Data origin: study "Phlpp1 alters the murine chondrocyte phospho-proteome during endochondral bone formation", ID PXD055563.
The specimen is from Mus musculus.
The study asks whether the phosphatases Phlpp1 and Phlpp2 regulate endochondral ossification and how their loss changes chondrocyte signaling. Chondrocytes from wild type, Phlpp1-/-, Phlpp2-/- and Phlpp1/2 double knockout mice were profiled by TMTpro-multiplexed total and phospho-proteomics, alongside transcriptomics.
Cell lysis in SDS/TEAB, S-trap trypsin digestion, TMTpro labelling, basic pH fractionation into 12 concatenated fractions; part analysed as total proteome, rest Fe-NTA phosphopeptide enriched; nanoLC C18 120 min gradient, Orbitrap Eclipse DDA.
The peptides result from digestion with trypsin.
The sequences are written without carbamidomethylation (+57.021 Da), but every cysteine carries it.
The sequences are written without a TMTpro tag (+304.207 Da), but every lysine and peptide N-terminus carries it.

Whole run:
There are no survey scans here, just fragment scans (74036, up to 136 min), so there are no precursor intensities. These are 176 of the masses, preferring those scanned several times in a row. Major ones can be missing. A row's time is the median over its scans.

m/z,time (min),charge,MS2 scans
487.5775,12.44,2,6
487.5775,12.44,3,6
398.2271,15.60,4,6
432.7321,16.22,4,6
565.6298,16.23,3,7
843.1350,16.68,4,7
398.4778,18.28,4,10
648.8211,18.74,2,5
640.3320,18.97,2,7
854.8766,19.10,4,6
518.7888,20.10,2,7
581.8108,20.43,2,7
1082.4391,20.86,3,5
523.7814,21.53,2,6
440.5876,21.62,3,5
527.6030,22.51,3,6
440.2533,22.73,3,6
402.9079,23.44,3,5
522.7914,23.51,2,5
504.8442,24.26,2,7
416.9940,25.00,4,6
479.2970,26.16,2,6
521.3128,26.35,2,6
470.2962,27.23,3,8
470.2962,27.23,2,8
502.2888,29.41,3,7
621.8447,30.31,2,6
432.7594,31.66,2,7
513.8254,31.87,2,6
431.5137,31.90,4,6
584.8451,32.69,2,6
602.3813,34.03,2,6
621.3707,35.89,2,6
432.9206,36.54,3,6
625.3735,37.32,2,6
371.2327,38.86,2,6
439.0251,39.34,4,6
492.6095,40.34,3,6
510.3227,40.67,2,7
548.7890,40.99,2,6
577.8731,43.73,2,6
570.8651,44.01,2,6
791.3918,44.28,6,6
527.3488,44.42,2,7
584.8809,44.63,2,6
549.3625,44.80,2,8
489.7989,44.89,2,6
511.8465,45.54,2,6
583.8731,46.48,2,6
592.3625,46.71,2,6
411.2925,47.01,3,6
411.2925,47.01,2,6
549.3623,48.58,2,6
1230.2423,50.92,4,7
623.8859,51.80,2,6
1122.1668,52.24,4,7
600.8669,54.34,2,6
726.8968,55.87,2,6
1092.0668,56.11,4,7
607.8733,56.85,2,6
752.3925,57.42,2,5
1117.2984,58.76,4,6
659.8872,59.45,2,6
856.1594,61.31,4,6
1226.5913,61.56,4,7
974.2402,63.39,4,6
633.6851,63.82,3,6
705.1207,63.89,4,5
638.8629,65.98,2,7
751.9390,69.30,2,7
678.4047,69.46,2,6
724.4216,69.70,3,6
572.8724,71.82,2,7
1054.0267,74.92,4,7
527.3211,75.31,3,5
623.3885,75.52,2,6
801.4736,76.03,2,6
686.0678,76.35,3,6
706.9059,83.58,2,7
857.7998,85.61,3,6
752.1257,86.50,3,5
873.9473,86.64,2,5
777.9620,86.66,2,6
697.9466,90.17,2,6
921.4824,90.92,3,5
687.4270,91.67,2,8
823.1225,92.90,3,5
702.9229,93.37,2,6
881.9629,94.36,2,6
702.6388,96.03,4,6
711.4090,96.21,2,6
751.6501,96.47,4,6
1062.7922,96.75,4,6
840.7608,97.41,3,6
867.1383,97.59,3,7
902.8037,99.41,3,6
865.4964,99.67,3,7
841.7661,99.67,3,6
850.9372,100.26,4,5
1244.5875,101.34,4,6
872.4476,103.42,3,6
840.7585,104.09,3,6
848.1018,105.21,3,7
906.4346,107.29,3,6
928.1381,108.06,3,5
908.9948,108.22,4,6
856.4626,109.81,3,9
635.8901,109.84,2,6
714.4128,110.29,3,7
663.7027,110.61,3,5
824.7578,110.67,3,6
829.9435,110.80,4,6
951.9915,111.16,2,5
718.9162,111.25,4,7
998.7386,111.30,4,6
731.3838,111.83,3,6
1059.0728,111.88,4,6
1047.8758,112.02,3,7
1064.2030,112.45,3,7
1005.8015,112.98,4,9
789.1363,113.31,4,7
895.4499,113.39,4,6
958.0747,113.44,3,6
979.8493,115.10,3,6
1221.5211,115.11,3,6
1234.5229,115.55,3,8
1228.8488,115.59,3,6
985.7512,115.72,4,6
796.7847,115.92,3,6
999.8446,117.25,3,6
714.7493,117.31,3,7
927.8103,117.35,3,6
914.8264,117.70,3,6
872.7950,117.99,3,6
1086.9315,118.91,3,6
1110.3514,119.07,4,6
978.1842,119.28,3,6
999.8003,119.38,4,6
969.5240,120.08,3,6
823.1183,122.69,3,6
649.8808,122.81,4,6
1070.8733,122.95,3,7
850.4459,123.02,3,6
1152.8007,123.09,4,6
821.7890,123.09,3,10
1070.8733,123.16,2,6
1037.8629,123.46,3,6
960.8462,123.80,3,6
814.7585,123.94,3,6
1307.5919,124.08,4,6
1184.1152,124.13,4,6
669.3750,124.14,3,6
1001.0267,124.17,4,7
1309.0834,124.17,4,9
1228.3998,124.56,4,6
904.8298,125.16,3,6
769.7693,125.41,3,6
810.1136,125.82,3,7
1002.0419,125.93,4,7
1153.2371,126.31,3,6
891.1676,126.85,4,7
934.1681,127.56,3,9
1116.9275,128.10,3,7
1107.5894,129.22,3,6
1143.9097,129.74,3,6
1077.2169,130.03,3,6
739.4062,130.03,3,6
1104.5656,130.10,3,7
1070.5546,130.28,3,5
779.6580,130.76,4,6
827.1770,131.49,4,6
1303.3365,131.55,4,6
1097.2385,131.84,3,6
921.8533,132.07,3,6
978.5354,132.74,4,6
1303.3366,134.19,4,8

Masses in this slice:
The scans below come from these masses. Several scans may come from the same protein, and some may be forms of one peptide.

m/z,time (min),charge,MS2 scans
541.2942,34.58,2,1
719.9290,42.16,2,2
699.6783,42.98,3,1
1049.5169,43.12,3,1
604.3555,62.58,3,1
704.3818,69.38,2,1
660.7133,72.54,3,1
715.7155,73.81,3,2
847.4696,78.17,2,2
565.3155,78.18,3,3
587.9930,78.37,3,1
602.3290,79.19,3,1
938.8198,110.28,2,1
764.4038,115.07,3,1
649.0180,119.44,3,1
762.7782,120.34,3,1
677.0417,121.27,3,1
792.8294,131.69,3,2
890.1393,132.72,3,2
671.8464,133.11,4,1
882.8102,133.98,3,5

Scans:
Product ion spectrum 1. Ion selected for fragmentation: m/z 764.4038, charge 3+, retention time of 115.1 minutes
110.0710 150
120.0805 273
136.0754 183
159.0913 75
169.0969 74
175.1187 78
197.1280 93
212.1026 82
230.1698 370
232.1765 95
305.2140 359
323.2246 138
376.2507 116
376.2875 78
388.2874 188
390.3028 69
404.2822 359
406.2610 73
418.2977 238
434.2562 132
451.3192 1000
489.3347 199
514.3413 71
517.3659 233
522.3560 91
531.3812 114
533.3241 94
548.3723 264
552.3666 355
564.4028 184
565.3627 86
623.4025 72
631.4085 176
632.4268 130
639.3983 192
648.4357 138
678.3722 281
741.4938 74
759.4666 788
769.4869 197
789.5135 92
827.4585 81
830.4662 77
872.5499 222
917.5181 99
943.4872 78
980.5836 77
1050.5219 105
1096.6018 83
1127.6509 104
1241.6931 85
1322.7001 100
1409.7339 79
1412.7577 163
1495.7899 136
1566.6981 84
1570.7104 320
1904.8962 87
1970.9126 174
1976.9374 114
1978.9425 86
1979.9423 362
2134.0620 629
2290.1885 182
Candidate peptides:
1) EVWYFGLQYVDNK and a sodium ion in place of a proton (+21.982 Da), position not fixed by the fragments [0.30]
From: Ezrin (Ezr, P26040), if the peptide is right
Annotation:
  120.08 imm(F)
  136.08 imm(Y)
  159.09 imm(W)
  305.21 whole tag
  406.26 a1
  434.26 b1
  451.32 y1
  533.32 b2
  565.36 y2
  1409.73 y9

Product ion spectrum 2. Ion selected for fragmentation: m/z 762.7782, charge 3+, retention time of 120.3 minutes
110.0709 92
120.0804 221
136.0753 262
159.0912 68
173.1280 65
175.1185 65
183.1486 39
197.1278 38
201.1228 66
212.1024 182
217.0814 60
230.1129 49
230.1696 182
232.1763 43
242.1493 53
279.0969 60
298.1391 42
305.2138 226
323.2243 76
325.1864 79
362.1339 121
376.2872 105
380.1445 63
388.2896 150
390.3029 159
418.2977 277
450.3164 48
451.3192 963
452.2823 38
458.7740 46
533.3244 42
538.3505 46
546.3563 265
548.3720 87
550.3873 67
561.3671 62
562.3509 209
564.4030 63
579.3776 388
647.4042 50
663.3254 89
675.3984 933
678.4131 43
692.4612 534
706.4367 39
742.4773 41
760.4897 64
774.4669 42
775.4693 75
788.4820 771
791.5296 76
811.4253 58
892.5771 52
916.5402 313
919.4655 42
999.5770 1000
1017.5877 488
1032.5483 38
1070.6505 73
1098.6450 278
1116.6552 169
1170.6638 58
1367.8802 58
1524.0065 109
Candidate peptides:
1) LQELQTVYDTVLQK [0.99]
From: Nesprin-1 (Syne1, Q6ZWR6)
Annotation:
  136.08 imm(Y)
  173.13 int. TV-CO
  201.12 int. TV
  212.10 int. QT-H2O
  217.08 int. DT
  230.11 int. QT
  242.15 int. LQ
  279.10 int. YD
  305.21 whole tag
  362.13 int. YDT-H2O
  380.14 int. YDT
  390.30 a1
  418.30 b1
  451.32 y1
  546.36 b2
  561.37 y2-H2O
  562.35 y2-NH3
  579.38 y2
  647.40 a3
  675.40 b3
  692.46 y3
  760.49 a4
  788.48 b4
  791.53 y4
  892.58 y5
  916.54 b5
  999.58 b6-H2O
  1017.59 b6
  1098.65 b7-H2O
  1116.66 b7
  1170.66 y7

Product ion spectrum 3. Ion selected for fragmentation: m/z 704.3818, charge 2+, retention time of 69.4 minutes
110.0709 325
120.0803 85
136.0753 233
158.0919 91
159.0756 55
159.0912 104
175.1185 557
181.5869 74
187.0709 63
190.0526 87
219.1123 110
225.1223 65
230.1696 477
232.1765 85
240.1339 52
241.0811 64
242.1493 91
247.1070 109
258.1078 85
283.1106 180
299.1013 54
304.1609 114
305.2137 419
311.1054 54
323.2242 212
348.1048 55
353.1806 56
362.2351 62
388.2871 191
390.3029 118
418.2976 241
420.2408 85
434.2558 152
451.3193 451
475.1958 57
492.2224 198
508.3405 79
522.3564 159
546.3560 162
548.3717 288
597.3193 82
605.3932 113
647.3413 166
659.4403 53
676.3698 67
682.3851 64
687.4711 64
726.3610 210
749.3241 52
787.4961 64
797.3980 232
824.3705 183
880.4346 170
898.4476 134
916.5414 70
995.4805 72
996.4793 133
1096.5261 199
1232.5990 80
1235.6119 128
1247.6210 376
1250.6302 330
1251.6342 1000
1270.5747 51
Candidate peptides:
1) IQLQEMGER [0.99]
From: Nesprin-1 (Syne1, Q6ZWR6)
Annotation:
  158.09 y1-NH3
  175.12 y1
  304.16 y2
  305.21 whole tag
  390.30 a1
  418.30 b1
  475.20 y4-NH3
  492.22 y4
  546.36 b2
  659.44 b3
  749.32 y6
  787.50 b4
  916.54 b5
Another precursor seems to contribute: EYEATLEECCAK/3 at m/z 704.35, with y1 451.32, y2 522.36, b2 597.32, y3 682.39, b3 726.36, b4 797.40, b5 898.45

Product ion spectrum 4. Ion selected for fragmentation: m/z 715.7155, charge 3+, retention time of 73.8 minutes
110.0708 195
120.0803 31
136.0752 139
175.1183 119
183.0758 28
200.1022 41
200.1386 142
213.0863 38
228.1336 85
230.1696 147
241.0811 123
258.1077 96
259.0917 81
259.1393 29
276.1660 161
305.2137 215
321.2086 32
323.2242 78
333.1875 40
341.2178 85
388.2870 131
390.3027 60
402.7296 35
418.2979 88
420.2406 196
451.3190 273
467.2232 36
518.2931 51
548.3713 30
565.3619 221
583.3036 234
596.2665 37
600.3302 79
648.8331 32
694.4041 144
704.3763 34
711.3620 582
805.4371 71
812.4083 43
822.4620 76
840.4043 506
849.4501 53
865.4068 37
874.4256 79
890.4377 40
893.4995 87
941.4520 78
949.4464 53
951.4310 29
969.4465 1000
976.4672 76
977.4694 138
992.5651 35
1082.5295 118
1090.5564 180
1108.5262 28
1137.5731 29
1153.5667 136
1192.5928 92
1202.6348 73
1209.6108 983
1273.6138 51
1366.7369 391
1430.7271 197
Candidate peptides:
1) DYQEEIAVAQENK [0.99]
From: Nesprin-1 (Syne1, Q6ZWR6)
Annotation:
  136.08 imm(Y)
  200.10 int. AQ
  241.08 int. EE-H2O
  258.11 int. QE
  259.09 int. EE
  305.21 whole tag
  402.73 y4-H2O^2+
  420.24 b1
  451.32 y1
  565.36 y2
  583.30 b2
  694.40 y3
  711.36 b3
  805.44 y4-NH3
  812.41 a4
  822.46 y4
  840.40 b4
  893.50 y5
  941.45 a5
  951.43 b5-H2O
  969.45 b5
  992.57 y6
  1082.53 b6
  1153.57 b7

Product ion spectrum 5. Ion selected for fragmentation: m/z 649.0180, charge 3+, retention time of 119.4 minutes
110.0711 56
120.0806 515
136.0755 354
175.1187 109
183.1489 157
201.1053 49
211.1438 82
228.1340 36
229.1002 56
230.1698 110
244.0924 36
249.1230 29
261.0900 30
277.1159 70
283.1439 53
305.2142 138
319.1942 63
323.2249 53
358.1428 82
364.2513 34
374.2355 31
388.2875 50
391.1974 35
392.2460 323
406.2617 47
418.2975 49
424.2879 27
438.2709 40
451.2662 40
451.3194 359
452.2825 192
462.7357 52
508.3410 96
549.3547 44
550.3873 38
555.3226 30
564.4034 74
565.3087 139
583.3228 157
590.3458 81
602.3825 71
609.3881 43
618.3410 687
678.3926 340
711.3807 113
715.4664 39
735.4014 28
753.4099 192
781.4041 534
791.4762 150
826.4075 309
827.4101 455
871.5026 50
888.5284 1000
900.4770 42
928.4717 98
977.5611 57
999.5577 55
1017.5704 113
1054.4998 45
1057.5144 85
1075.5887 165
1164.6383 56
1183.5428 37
Candidate peptides:
1) SPEYFEPILNYLR [0.99]
From: BTB/POZ domain-containing protein KCTD9 (Kctd9, Q80UN1)
Annotation:
  120.08 imm(F)
  136.08 imm(Y)
  175.12 y1
  183.15 int. PI-CO
  211.14 int. PI
  228.13 int. LN
  249.12 int. FE-CO
  277.12 int. FE
  305.21 whole tag
  364.25 a1
  391.20 int. LNY
  392.25 b1
  438.27 int. PILN
  451.27 y3
  565.31 y4
  590.35 a3
  618.34 b3
  678.39 y5
  753.41 a4
  781.40 b4
  791.48 y6
  871.50 y7-NH3
  888.53 y7
  900.48 a5
  928.47 b5
  999.56 y8-H2O
  1017.57 y8
  1057.51 b6
  1164.64 y9

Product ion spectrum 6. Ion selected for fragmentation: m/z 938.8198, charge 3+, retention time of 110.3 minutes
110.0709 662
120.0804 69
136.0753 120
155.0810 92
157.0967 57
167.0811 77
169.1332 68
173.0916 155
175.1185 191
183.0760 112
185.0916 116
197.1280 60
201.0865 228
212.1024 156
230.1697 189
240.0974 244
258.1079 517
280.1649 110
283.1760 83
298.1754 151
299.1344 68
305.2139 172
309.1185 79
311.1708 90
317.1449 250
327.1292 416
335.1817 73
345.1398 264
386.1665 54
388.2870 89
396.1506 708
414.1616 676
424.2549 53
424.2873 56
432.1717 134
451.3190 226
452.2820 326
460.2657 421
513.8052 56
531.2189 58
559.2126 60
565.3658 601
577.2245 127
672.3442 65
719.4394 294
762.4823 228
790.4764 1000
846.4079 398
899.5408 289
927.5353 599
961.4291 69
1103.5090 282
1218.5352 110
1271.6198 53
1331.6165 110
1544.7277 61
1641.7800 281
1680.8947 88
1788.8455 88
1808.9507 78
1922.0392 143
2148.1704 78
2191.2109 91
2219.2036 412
Candidate peptides:
1) FLPGAHVFPGGVLDAADSSPDWVR [0.99]
From: Acyl-coenzyme A diphosphatase NUDT19 (Nudt19, P11930)
Annotation:
  110.07 imm(H)
  120.08 imm(F)
  155.08 int. PG
  157.10 int. GV
  167.08 int. SP-H2O
  175.12 y1
  185.09 int. SP
  212.10 int. PGG
  258.11 int. DAA
  305.21 whole tag
  311.17 int. PGGV
  345.14 int. AADS
  424.25 int. PGGVL
  424.29 a1
  452.28 b1
  460.27 y3
  513.81 b7^2+
  565.37 b2
  672.34 y5
  719.44 b4
  762.48 a5
  790.48 b5
  846.41 y7
  899.54 a6
  927.54 b6
  961.43 y8
  1103.51 y10
  1218.54 y11
  1331.62 y12
  1544.73 y15
  1641.78 y16
  1788.85 y17

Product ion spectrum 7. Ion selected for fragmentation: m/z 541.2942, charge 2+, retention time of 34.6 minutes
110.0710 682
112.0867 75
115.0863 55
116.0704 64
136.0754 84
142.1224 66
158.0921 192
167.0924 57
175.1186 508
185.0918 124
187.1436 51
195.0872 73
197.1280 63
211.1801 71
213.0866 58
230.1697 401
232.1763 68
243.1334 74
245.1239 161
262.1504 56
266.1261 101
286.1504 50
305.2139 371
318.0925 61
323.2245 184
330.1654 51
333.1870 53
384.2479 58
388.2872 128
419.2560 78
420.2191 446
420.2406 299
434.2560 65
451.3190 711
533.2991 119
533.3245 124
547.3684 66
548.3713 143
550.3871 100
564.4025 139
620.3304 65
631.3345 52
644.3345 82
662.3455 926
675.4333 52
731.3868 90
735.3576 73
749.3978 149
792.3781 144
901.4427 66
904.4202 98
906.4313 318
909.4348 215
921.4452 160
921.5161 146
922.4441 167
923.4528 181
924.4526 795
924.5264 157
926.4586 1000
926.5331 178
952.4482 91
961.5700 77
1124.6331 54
Candidate peptides:
1) DLESASR [0.99]
From: Nesprin-1 (Syne1, Q6ZWR6)
Annotation:
  112.09 imm(R-NH3)
  158.09 y1-NH3
  175.12 y1
  245.12 y2-NH3
  262.15 y2
  266.13 y5-H2O^2+
  305.21 whole tag
  330.17 int. LES
  333.19 y3
  420.22 y4
  420.24 b1
  533.32 b2
  644.33 y6-H2O
  662.35 y6
  731.39 b4-H2O
  749.40 b4

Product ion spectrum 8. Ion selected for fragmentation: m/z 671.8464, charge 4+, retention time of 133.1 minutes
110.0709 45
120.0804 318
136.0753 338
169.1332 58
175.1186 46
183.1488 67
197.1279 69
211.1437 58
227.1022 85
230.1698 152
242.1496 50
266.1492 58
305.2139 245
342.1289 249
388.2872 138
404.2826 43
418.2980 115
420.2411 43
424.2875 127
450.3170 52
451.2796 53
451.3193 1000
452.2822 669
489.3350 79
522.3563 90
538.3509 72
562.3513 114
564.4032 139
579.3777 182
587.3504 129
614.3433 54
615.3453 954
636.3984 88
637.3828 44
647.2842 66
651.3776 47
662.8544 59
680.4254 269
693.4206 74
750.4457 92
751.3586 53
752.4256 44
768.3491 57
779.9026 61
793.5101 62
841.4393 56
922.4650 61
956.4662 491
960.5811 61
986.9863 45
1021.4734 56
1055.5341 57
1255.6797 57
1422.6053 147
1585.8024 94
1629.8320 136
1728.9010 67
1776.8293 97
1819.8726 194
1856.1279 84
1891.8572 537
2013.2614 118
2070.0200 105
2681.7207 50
Candidate peptides:
1) FYPEDVAEELIQDITQK with a calcium ion in place of two protons (+37.947 Da); the site is not settled [0.90]
From: Ezrin (Ezr, P26040)
Annotation:
  120.08 imm(F)
  136.08 imm(Y)
  227.10 int. PE
  242.15 int. IQ
  305.21 whole tag
  342.13 int. PED
  424.29 a1
  451.32 y1
  452.28 b1
  562.35 y2-NH3
  579.38 y2
  587.35 a2
  615.35 b2
  680.43 y3
  779.90 y10^2+
  793.51 y4
  841.44 b4
  922.47 y13^2+
  956.47 b5
  986.99 y14^2+
  1055.53 b6
  1422.61 b9
  1629.83 y11
  1728.90 y12
  1776.83 b12
  1891.86 b13
  2070.02 y15

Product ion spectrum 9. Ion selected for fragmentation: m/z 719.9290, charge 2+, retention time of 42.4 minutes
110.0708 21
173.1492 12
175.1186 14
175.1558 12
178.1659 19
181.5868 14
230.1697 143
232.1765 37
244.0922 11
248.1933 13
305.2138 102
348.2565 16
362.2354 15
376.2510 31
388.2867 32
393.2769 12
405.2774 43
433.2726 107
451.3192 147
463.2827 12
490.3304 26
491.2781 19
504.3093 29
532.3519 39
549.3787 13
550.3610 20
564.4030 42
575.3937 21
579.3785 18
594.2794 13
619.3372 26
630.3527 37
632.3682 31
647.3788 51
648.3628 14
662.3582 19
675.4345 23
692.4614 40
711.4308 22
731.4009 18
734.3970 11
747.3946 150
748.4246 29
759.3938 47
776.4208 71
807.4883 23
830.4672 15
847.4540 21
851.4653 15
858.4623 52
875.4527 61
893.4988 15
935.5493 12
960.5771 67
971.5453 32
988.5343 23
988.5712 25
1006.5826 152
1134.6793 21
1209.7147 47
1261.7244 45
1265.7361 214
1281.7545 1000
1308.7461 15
Candidate peptides:
1) QAQDQIK [0.99]
From: Ezrin (Ezr, P26040)
Annotation:
  305.21 whole tag
  405.28 a1
  433.27 b1
  451.32 y1
  504.31 b2
  564.40 y2
  632.37 b3
  675.43 y3-NH3
  692.46 y3
  747.39 b4
  807.49 y4
  847.45 a5
  875.45 b5
  935.55 y5
  988.53 b6
  988.57 y6-H2O
  1006.58 y6

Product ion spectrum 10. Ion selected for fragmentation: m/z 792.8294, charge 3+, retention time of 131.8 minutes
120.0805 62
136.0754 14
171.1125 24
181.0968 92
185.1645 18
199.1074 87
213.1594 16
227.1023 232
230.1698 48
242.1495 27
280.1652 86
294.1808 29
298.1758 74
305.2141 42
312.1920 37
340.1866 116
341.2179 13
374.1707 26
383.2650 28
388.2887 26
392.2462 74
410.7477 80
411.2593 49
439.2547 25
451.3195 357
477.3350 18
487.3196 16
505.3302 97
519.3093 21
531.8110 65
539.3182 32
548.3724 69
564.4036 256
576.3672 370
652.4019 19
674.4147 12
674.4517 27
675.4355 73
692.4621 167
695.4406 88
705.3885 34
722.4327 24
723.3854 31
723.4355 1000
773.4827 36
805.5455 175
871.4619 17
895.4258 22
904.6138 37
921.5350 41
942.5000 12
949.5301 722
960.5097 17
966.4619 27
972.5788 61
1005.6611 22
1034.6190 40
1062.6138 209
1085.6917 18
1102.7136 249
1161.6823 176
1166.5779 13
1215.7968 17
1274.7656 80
Candidate peptides:
1) SIAFPELVLPTVLQLK [0.99]
From: Nucleolar complex protein 2 homolog (Noc2l, Q9WV70)
Annotation:
  120.08 imm(F)
  171.11 int. PT-CO
  181.10 int. PT-H2O
  185.16 int. LV-CO
  199.11 int. PT
  213.16 int. LV
  227.10 int. PE
  242.15 int. LQ
  280.17 int. PTV-H2O
  294.18 int. LPT-H2O
  298.18 int. PTV
  305.21 whole tag
  312.19 int. LPT
  340.19 int. PEL
  341.22 int. VLQ
  374.17 int. FPE
  392.25 b1
  411.26 int. VLPT
  439.25 int. PELV
  451.32 y1
  477.34 a2
  487.32 b2-H2O
  505.33 b2
  539.32 int. PTVLQ
  548.37 a3
  564.40 y2
  576.37 b3
  652.40 int. PTVLQL
  674.45 y3-H2O
  675.44 y3-NH3
  692.46 y3
  695.44 a4
  723.44 b4
  805.55 y4
  904.61 y5
  921.54 a6
  949.53 b6
  1005.66 y6
  1034.62 a7
  1062.61 b7
  1085.69 y7-NH3
  1102.71 y7
  1161.68 b8
  1215.80 y8
  1274.77 b9

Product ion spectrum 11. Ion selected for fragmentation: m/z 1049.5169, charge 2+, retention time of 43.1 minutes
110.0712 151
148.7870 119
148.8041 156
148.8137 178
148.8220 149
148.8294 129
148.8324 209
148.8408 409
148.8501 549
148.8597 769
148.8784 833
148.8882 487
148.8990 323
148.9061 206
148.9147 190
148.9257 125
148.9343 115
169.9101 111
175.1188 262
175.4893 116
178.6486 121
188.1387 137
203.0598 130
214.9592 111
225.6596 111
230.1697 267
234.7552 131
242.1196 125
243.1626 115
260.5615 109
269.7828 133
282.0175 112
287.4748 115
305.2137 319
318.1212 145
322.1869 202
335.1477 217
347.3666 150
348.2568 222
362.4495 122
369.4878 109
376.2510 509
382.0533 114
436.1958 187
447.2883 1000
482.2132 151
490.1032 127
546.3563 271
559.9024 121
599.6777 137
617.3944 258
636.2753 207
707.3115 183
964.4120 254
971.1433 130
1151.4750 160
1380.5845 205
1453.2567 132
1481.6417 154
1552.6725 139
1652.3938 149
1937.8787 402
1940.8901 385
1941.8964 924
Candidate peptides:
1) AAVATTQGEQEAAETCR isolated at M+1 [0.98]
From: Nucleolar complex protein 2 homolog (Noc2l, Q9WV70)
Annotation:
  175.12 y1
  305.21 whole tag
  318.12 y2-NH3
  335.15 y2
  348.26 a1
  376.25 b1
  436.20 y3
  447.29 b2
  546.36 b3
  617.39 b4
  636.28 y5
  707.31 y6
  964.41 y8

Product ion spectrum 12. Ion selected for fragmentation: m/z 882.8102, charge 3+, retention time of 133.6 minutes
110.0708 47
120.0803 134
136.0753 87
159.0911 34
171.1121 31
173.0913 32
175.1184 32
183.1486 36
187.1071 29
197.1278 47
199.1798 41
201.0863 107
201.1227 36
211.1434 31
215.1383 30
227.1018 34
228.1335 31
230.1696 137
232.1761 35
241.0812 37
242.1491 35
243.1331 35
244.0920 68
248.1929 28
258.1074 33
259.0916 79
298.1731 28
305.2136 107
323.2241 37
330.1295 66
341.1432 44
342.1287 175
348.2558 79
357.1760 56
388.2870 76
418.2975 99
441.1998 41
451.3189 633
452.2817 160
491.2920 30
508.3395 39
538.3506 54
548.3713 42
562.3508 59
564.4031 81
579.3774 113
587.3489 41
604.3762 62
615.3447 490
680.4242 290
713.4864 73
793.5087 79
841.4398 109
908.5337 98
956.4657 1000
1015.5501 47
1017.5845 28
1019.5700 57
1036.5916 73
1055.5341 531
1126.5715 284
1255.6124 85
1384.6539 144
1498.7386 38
Compared with scan 8, this peptide measures about 37.95 Da lighter. Shared peaks include scan 8's b2, b4, b5, b6, y1, y2, y3 and y4. Moved by the same mass: scan 8's b9 to 1384.65.
Candidate peptides:
1) FYPEDVAEELIQDITQK [0.99]
From: Ezrin (Ezr, P26040)
Annotation:
  120.08 imm(F)
  136.08 imm(Y)
  171.11 int. VA
  173.09 int. AE-CO
  197.13 int. IT-H2O
  201.09 int. AE
  215.14 int. IT
  227.10 int. PE
  241.08 int. EE-H2O
  242.15 int. IQ
  243.13 int. EL
  244.09 int. QD
  259.09 int. EE
  305.21 whole tag
  330.13 int. AEE
  342.13 int. PED
  357.18 int. IQD
  441.20 int. PEDV
  451.32 y1
  452.28 b1
  562.35 y2-NH3
  579.38 y2
  587.35 a2
  615.34 b2
  680.42 y3
  793.51 y4
  841.44 b4
  908.53 y5
  956.47 b5
  1019.57 y6-NH3
  1036.59 y6
  1055.53 b6
  1126.57 b7
  1255.61 b8
  1384.65 b9

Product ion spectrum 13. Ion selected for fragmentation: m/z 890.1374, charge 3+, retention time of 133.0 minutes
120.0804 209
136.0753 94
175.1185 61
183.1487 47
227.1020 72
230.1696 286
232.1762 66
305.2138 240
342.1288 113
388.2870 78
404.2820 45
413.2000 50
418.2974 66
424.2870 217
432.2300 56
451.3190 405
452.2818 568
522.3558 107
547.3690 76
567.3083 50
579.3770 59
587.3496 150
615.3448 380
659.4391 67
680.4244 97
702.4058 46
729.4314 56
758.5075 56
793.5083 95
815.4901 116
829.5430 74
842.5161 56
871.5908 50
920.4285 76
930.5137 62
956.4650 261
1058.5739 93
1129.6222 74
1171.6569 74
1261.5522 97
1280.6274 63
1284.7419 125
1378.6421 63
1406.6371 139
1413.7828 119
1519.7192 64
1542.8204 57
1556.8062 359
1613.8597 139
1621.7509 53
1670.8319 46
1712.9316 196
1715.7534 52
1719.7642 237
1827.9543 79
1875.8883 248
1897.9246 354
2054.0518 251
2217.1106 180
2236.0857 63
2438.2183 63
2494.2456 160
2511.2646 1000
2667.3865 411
Relative to scan 12, the neutral mass is about 21.98 Da heavier. Recurring here: that scan's b1, b2, b5, y1, y2, y3 and y4. Shifted by that mass: that scan's y5 to 930.51, y6 to 1058.57.
Candidate peptides:
1) FYPEDVAEELIQDITQK + a sodium ion in place of a proton (+21.982 Da) (site open) [0.90]
From: Ezrin (Ezr, P26040)
Annotation:
  120.08 imm(F)
  136.08 imm(Y)
  227.10 int. PE
  305.21 whole tag
  342.13 int. PED
  424.29 a1
  451.32 y1
  452.28 b1
  579.38 y2
  587.35 a2
  615.34 b2
  680.42 y3
  793.51 y4
  930.51 y5
  956.47 b5
  1058.57 y6
  1171.66 y7
  1284.74 y8
  1413.78 y9
  1542.82 y10
  1613.86 y11
  1712.93 y12
  1827.95 y13
  1875.89 b13
  2054.05 y15
  2217.11 y16

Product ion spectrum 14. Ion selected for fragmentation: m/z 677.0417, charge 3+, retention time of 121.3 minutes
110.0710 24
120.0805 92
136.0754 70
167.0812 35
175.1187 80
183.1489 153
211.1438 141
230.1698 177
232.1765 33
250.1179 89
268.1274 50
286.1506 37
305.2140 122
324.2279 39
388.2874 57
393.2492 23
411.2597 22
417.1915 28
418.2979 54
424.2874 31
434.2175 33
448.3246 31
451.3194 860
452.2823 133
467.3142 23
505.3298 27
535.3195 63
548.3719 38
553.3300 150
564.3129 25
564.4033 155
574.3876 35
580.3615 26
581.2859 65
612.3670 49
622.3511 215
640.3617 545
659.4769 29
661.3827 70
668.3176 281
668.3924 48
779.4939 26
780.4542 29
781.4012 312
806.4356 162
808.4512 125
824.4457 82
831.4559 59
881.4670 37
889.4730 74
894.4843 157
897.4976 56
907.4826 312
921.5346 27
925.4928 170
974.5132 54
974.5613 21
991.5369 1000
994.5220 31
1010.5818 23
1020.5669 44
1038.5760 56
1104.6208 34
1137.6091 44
Candidate peptides:
1) FTSPSTLPLISFMQR [0.99]
From: Nucleolar complex protein 2 homolog (Noc2l, Q9WV70)
Annotation:
  120.08 imm(F)
  175.12 y1
  183.15 int. LP-CO
  211.14 int. LP
  286.15 y2-NH3
  305.21 whole tag
  324.23 int. LPL
  411.26 int. PLIS
  417.19 y3-NH3
  424.29 a1
  434.22 y3
  452.28 b1
  535.32 b2-H2O
  553.33 b2
  581.29 y4
  612.37 a3
  622.35 b3-H2O
  640.36 b3
  668.32 y5
  781.40 y6
  806.44 b5-H2O
  824.45 b5
  894.48 y7
  897.50 a6
  907.48 b6-H2O
  925.49 b6
  974.51 y8-NH3
  991.54 y8
  1010.58 a7
  1020.57 b7-H2O
  1038.58 b7
  1104.62 y9

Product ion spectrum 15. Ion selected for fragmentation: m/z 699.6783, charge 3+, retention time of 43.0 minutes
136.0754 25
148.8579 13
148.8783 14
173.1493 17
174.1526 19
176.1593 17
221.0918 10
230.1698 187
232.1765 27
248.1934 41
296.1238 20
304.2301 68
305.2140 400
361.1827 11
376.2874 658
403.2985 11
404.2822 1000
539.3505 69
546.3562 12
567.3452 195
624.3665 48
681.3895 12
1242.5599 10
Candidate peptides:
1) AAVATTQGEQEAAETCR [0.50]
From: Nucleolar complex protein 2 homolog (Noc2l, Q9WV70), if the peptide is right
Annotation:
  305.21 whole tag
  546.36 b3

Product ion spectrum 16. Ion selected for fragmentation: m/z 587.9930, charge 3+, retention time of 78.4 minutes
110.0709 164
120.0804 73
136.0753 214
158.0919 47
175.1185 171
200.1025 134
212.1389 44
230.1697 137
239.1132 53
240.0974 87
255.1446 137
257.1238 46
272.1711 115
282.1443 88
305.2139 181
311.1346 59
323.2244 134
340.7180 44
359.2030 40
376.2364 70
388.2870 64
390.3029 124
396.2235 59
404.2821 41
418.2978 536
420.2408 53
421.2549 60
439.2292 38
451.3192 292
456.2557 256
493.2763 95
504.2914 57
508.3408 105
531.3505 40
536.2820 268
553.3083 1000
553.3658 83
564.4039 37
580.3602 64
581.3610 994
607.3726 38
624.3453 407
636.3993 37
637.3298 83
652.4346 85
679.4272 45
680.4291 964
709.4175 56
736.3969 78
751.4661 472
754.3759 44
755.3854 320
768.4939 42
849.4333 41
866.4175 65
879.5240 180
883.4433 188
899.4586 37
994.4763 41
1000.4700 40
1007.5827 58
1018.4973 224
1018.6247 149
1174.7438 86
Candidate peptides:
1) LYVAQQMAPPSPR [0.99]
From: RNA-binding motif, single-stranded-interacting protein 2 (Rbms2, Q8VC70)
Annotation:
  136.08 imm(Y)
  158.09 y1-NH3
  175.12 y1
  200.10 int. AQ
  255.14 y2-NH3
  257.12 int. QQ
  272.17 y2
  282.14 int. PPS
  305.21 whole tag
  359.20 y3
  390.30 a1
  418.30 b1
  439.23 y4-NH3
  456.26 y4
  536.28 y5-NH3
  553.31 y5
  553.37 a2
  581.36 b2
  624.35 y6
  652.43 a3
  680.43 b3
  751.47 b4
  755.39 y7
  866.42 y8-NH3
  879.52 b5
  883.44 y8
  994.48 y9-NH3
  1007.58 b6

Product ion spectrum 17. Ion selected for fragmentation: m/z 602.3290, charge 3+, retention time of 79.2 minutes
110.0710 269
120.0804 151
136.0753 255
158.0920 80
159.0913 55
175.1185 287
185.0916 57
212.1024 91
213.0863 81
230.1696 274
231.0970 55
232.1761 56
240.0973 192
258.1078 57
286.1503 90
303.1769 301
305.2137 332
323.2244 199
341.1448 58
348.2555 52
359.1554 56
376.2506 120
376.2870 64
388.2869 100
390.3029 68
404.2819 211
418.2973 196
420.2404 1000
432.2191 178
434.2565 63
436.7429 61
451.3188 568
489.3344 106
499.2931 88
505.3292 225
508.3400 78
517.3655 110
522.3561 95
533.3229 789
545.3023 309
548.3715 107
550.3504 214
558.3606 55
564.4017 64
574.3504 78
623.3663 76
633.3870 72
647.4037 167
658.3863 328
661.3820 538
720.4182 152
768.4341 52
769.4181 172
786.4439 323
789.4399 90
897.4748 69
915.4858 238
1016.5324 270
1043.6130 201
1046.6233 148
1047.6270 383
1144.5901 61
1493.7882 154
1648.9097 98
Candidate peptides:
1) DIQQTEQLIEQR [0.99]
From: Nesprin-1 (Syne1, Q6ZWR6)
Annotation:
  158.09 y1-NH3
  175.12 y1
  213.09 int. TE-H2O
  231.10 int. TE
  240.10 int. EQ-H2O
  258.11 int. EQ
  286.15 y2-NH3
  303.18 y2
  305.21 whole tag
  341.14 int. QTE-H2O
  359.16 int. QTE
  420.24 b1
  432.22 y3
  505.33 a2
  533.32 b2
  545.30 y4
  633.39 a3
  658.39 y5
  661.38 b3
  768.43 y6-H2O
  769.42 y6-NH3
  786.44 y6
  789.44 b4
  897.47 y7-H2O
  915.49 y7
  1016.53 y8
  1144.59 y9

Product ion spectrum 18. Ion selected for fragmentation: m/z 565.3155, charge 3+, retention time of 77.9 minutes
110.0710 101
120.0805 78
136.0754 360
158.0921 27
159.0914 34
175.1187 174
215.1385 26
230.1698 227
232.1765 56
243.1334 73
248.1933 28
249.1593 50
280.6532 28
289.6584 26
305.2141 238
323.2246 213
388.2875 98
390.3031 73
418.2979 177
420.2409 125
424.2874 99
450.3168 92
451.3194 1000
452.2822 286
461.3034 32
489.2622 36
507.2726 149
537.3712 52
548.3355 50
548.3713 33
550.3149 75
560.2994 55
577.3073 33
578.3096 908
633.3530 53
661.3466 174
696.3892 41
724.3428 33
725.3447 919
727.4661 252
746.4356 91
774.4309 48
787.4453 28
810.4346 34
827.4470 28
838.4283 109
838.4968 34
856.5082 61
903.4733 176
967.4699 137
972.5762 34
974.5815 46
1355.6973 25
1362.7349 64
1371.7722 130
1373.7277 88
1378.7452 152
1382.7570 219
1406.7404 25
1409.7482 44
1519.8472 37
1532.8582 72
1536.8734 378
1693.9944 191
Candidate peptides:
1) DSAM(+15.99)LEYLK [0.99]
From: Ezrin (Ezr, P26040)
Annotation:
  136.08 imm(Y)
  215.14 int. LE-CO
  243.13 int. LE
  305.21 whole tag
  420.24 b1
  451.32 y1
  489.26 b2-H2O
  507.27 b2
  550.31 a3
  560.30 b3-H2O
  578.31 b3
  661.35 b4-CH4SO
  725.34 b4
  727.47 y3
  774.43 b5-CH4SO
  810.43 a5
  838.43 b5
  838.50 y4-H2O
  856.51 y4
  903.47 b6-CH4SO
  967.47 b6

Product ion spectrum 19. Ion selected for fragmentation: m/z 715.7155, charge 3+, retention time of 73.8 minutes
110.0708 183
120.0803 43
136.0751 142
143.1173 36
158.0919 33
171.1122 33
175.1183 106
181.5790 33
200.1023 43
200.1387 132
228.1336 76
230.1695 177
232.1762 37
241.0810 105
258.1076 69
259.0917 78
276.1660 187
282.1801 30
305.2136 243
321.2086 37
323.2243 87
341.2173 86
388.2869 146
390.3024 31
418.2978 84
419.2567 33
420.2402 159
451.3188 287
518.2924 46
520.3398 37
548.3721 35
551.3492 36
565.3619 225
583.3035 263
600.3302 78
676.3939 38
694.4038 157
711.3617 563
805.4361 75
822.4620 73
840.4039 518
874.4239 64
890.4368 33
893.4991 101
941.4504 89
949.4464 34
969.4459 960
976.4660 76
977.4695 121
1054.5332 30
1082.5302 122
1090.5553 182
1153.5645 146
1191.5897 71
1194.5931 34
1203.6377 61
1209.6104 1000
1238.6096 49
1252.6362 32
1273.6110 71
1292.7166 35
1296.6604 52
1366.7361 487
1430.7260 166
Same precursor as scan 4 and at about the same time. Recurring here: that scan's b5, b6, b7, y1, y2, y3, y4 and y5.
Candidate peptides:
1) DYQEEIAVAQENK [0.99]
From: Nesprin-1 (Syne1, Q6ZWR6)
Annotation:
  136.08 imm(Y)
  143.12 int. AV-CO
  171.11 int. AV
  200.10 int. AQ
  241.08 int. EE-H2O
  258.11 int. QE
  259.09 int. EE
  305.21 whole tag
  420.24 b1
  451.32 y1
  565.36 y2
  583.30 b2
  676.39 y3-H2O
  694.40 y3
  711.36 b3
  805.44 y4-NH3
  822.46 y4
  840.40 b4
  893.50 y5
  941.45 a5
  969.45 b5
  1054.53 a6
  1082.53 b6
  1153.56 b7
  1252.64 b8

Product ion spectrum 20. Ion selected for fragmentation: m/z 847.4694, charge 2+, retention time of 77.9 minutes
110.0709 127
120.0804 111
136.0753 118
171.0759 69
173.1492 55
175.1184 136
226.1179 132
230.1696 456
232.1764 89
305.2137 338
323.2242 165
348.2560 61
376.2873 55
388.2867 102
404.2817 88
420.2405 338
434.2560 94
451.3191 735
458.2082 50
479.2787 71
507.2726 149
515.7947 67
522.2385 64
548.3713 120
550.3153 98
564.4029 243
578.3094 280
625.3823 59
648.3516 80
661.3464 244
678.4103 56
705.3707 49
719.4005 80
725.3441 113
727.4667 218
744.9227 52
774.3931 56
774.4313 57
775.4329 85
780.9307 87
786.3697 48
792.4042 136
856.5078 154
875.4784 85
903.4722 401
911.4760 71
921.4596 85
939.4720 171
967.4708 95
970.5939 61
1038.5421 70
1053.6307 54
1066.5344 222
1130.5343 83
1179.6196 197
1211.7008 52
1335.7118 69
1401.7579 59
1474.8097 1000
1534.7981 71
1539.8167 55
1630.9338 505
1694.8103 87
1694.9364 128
The same neutral mass as scan 18, at another charge and at about the same time. Shared peaks include scan 18's b1, b2, b3, b4, b6, y1, y3 and y4.
Candidate peptides:
1) DSAM(+15.99)LEYLK [0.99]
From: Ezrin (Ezr, P26040)
Annotation:
  136.08 imm(Y)
  305.21 whole tag
  420.24 b1
  451.32 y1
  479.28 a2
  507.27 b2
  550.32 a3
  564.40 y2
  578.31 b3
  661.35 b4-CH4SO
  725.34 b4
  727.47 y3
  774.43 b5-CH4SO
  856.51 y4
  903.47 b6-CH4SO
  939.47 a6
  967.47 b6
  1066.53 b7-CH4SO
  1130.53 b7
  1179.62 b8-CH4SO

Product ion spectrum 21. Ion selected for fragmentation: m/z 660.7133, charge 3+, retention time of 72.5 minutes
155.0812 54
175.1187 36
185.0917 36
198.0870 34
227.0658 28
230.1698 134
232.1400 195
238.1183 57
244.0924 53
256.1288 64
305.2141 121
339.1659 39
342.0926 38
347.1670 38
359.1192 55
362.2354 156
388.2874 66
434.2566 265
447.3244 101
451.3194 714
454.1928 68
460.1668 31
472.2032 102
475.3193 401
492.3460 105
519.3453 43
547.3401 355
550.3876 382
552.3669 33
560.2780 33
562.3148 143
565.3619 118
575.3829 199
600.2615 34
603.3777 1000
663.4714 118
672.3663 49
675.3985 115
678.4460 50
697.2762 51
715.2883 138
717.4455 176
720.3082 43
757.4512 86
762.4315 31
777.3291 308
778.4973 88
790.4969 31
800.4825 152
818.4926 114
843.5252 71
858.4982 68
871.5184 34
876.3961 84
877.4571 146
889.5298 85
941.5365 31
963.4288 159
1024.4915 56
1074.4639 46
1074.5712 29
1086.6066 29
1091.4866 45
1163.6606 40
Candidate peptides:
1) GLQPGTTDQDLVK [0.99]
From: RNA-binding motif, single-stranded-interacting protein 2 (Rbms2, Q8VC70)
Annotation:
  155.08 int. PG
  238.12 int. PGT-H2O
  244.09 int. DQ
  256.13 int. PGT
  305.21 whole tag
  359.12 int. DQD
  362.24 b1
  447.32 a2
  451.32 y1
  460.17 int. TDQD
  472.20 int. DQDL
  475.32 b2
  550.39 y2
  575.38 a3
  600.26 int. PGTTDQ
  603.38 b3
  663.47 y3
  757.45 b5
  778.50 y4
  858.50 b6
  889.53 y5-NH3
  941.54 b7-H2O
  1074.57 b8

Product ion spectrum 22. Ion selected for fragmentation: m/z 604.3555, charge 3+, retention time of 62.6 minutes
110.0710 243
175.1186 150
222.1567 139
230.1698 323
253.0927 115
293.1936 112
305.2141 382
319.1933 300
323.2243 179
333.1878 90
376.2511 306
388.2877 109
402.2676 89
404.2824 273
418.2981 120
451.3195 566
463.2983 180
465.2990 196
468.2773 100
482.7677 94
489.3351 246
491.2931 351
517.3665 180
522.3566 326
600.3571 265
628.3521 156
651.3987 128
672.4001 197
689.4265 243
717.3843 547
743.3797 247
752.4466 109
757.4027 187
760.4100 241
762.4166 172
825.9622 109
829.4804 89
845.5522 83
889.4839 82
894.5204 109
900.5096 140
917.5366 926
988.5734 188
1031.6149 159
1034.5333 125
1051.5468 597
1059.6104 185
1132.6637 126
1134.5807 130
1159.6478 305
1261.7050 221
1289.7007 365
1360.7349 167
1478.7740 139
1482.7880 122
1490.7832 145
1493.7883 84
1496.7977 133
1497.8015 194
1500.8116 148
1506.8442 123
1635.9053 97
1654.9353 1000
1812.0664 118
Candidate peptides:
1) IRDIDAATEAK [0.99]
From: Oxysterol-binding protein-related protein 9 (Osbpl9, A2A8Z1)
Annotation:
  305.21 whole tag
  418.30 b1
  451.32 y1
  522.36 y2
  651.40 y3
  672.40 b3-NH3
  689.43 b3
  752.45 y4
  894.52 y6
  900.51 b5-NH3
  917.54 b5
  988.57 b6
  1031.61 a7
  1059.61 b7
  1261.71 a9
  1289.70 b9
  1360.73 b10

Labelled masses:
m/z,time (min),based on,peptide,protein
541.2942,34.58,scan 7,DLESASR,Syne1
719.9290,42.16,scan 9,QAQDQIK,Ezr
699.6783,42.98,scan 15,AAVATTQGEQEAAETCR (only a guess),"Noc2l, if the peptide is right"
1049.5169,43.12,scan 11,AAVATTQGEQEAAETCR isolated at M+1,Noc2l
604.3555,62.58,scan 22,IRDIDAATEAK,Osbpl9
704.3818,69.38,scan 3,IQLQEMGER,Syne1
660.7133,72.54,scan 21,GLQPGTTDQDLVK,Rbms2
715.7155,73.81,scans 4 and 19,DYQEEIAVAQENK,Syne1
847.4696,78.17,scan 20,DSAM(+15.99)LEYLK,Ezr
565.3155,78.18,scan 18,DSAM(+15.99)LEYLK,Ezr
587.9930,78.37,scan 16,LYVAQQMAPPSPR,Rbms2
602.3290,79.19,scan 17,DIQQTEQLIEQR,Syne1
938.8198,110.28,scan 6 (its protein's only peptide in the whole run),FLPGAHVFPGGVLDAADSSPDWVR,Nudt19 (rests on one peptide)
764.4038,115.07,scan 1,"EVWYFGLQYVDNK, carrying a sodium ion in place of a proton (+21.982 Da) at an undetermined site (only a guess)","Ezr, if the peptide is right"
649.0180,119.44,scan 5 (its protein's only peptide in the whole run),SPEYFEPILNYLR,Kctd9 (rests on one peptide)
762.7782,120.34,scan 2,LQELQTVYDTVLQK,Syne1
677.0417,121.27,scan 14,FTSPSTLPLISFMQR,Noc2l
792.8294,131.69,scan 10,SIAFPELVLPTVLQLK,Noc2l
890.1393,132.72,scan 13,"FYPEDVAEELIQDITQK plus a sodium ion in place of a proton (+21.982 Da), site not determined",Ezr
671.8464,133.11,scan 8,FYPEDVAEELIQDITQK + a calcium ion in place of two protons (+37.947 Da) (site open),Ezr
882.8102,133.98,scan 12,FYPEDVAEELIQDITQK,Ezr

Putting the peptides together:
- Scans 2, 3, 4, 7, 17 and 19: 5 peptides of Nesprin-1 (Syne1, Q6ZWR6). These scans cover residues 4108-4119, 4534-4547, 7824-7845 and 8298-8304 of its 8799 residues.
- Scans 8, 9, 12, 13, 18 and 20: 3 peptides of Ezrin (Ezr, P26040). These scans cover residues 84-100, 185-193 and 406-412 of its 586 residues. Scan 1 may belong here too.
- Scans 10, 11 and 14: 3 peptides of Nucleolar complex protein 2 homolog (Noc2l, Q9WV70). These scans cover residues 180-196, 347-361 and 541-556 of its 747 residues. Scan 15 may belong here too.
- Scans 16 and 21: 2 peptides of RNA-binding motif, single-stranded-interacting protein 2 (Rbms2, Q8VC70). These scans cover residues 23-35 and 64-76 of its 383 residues.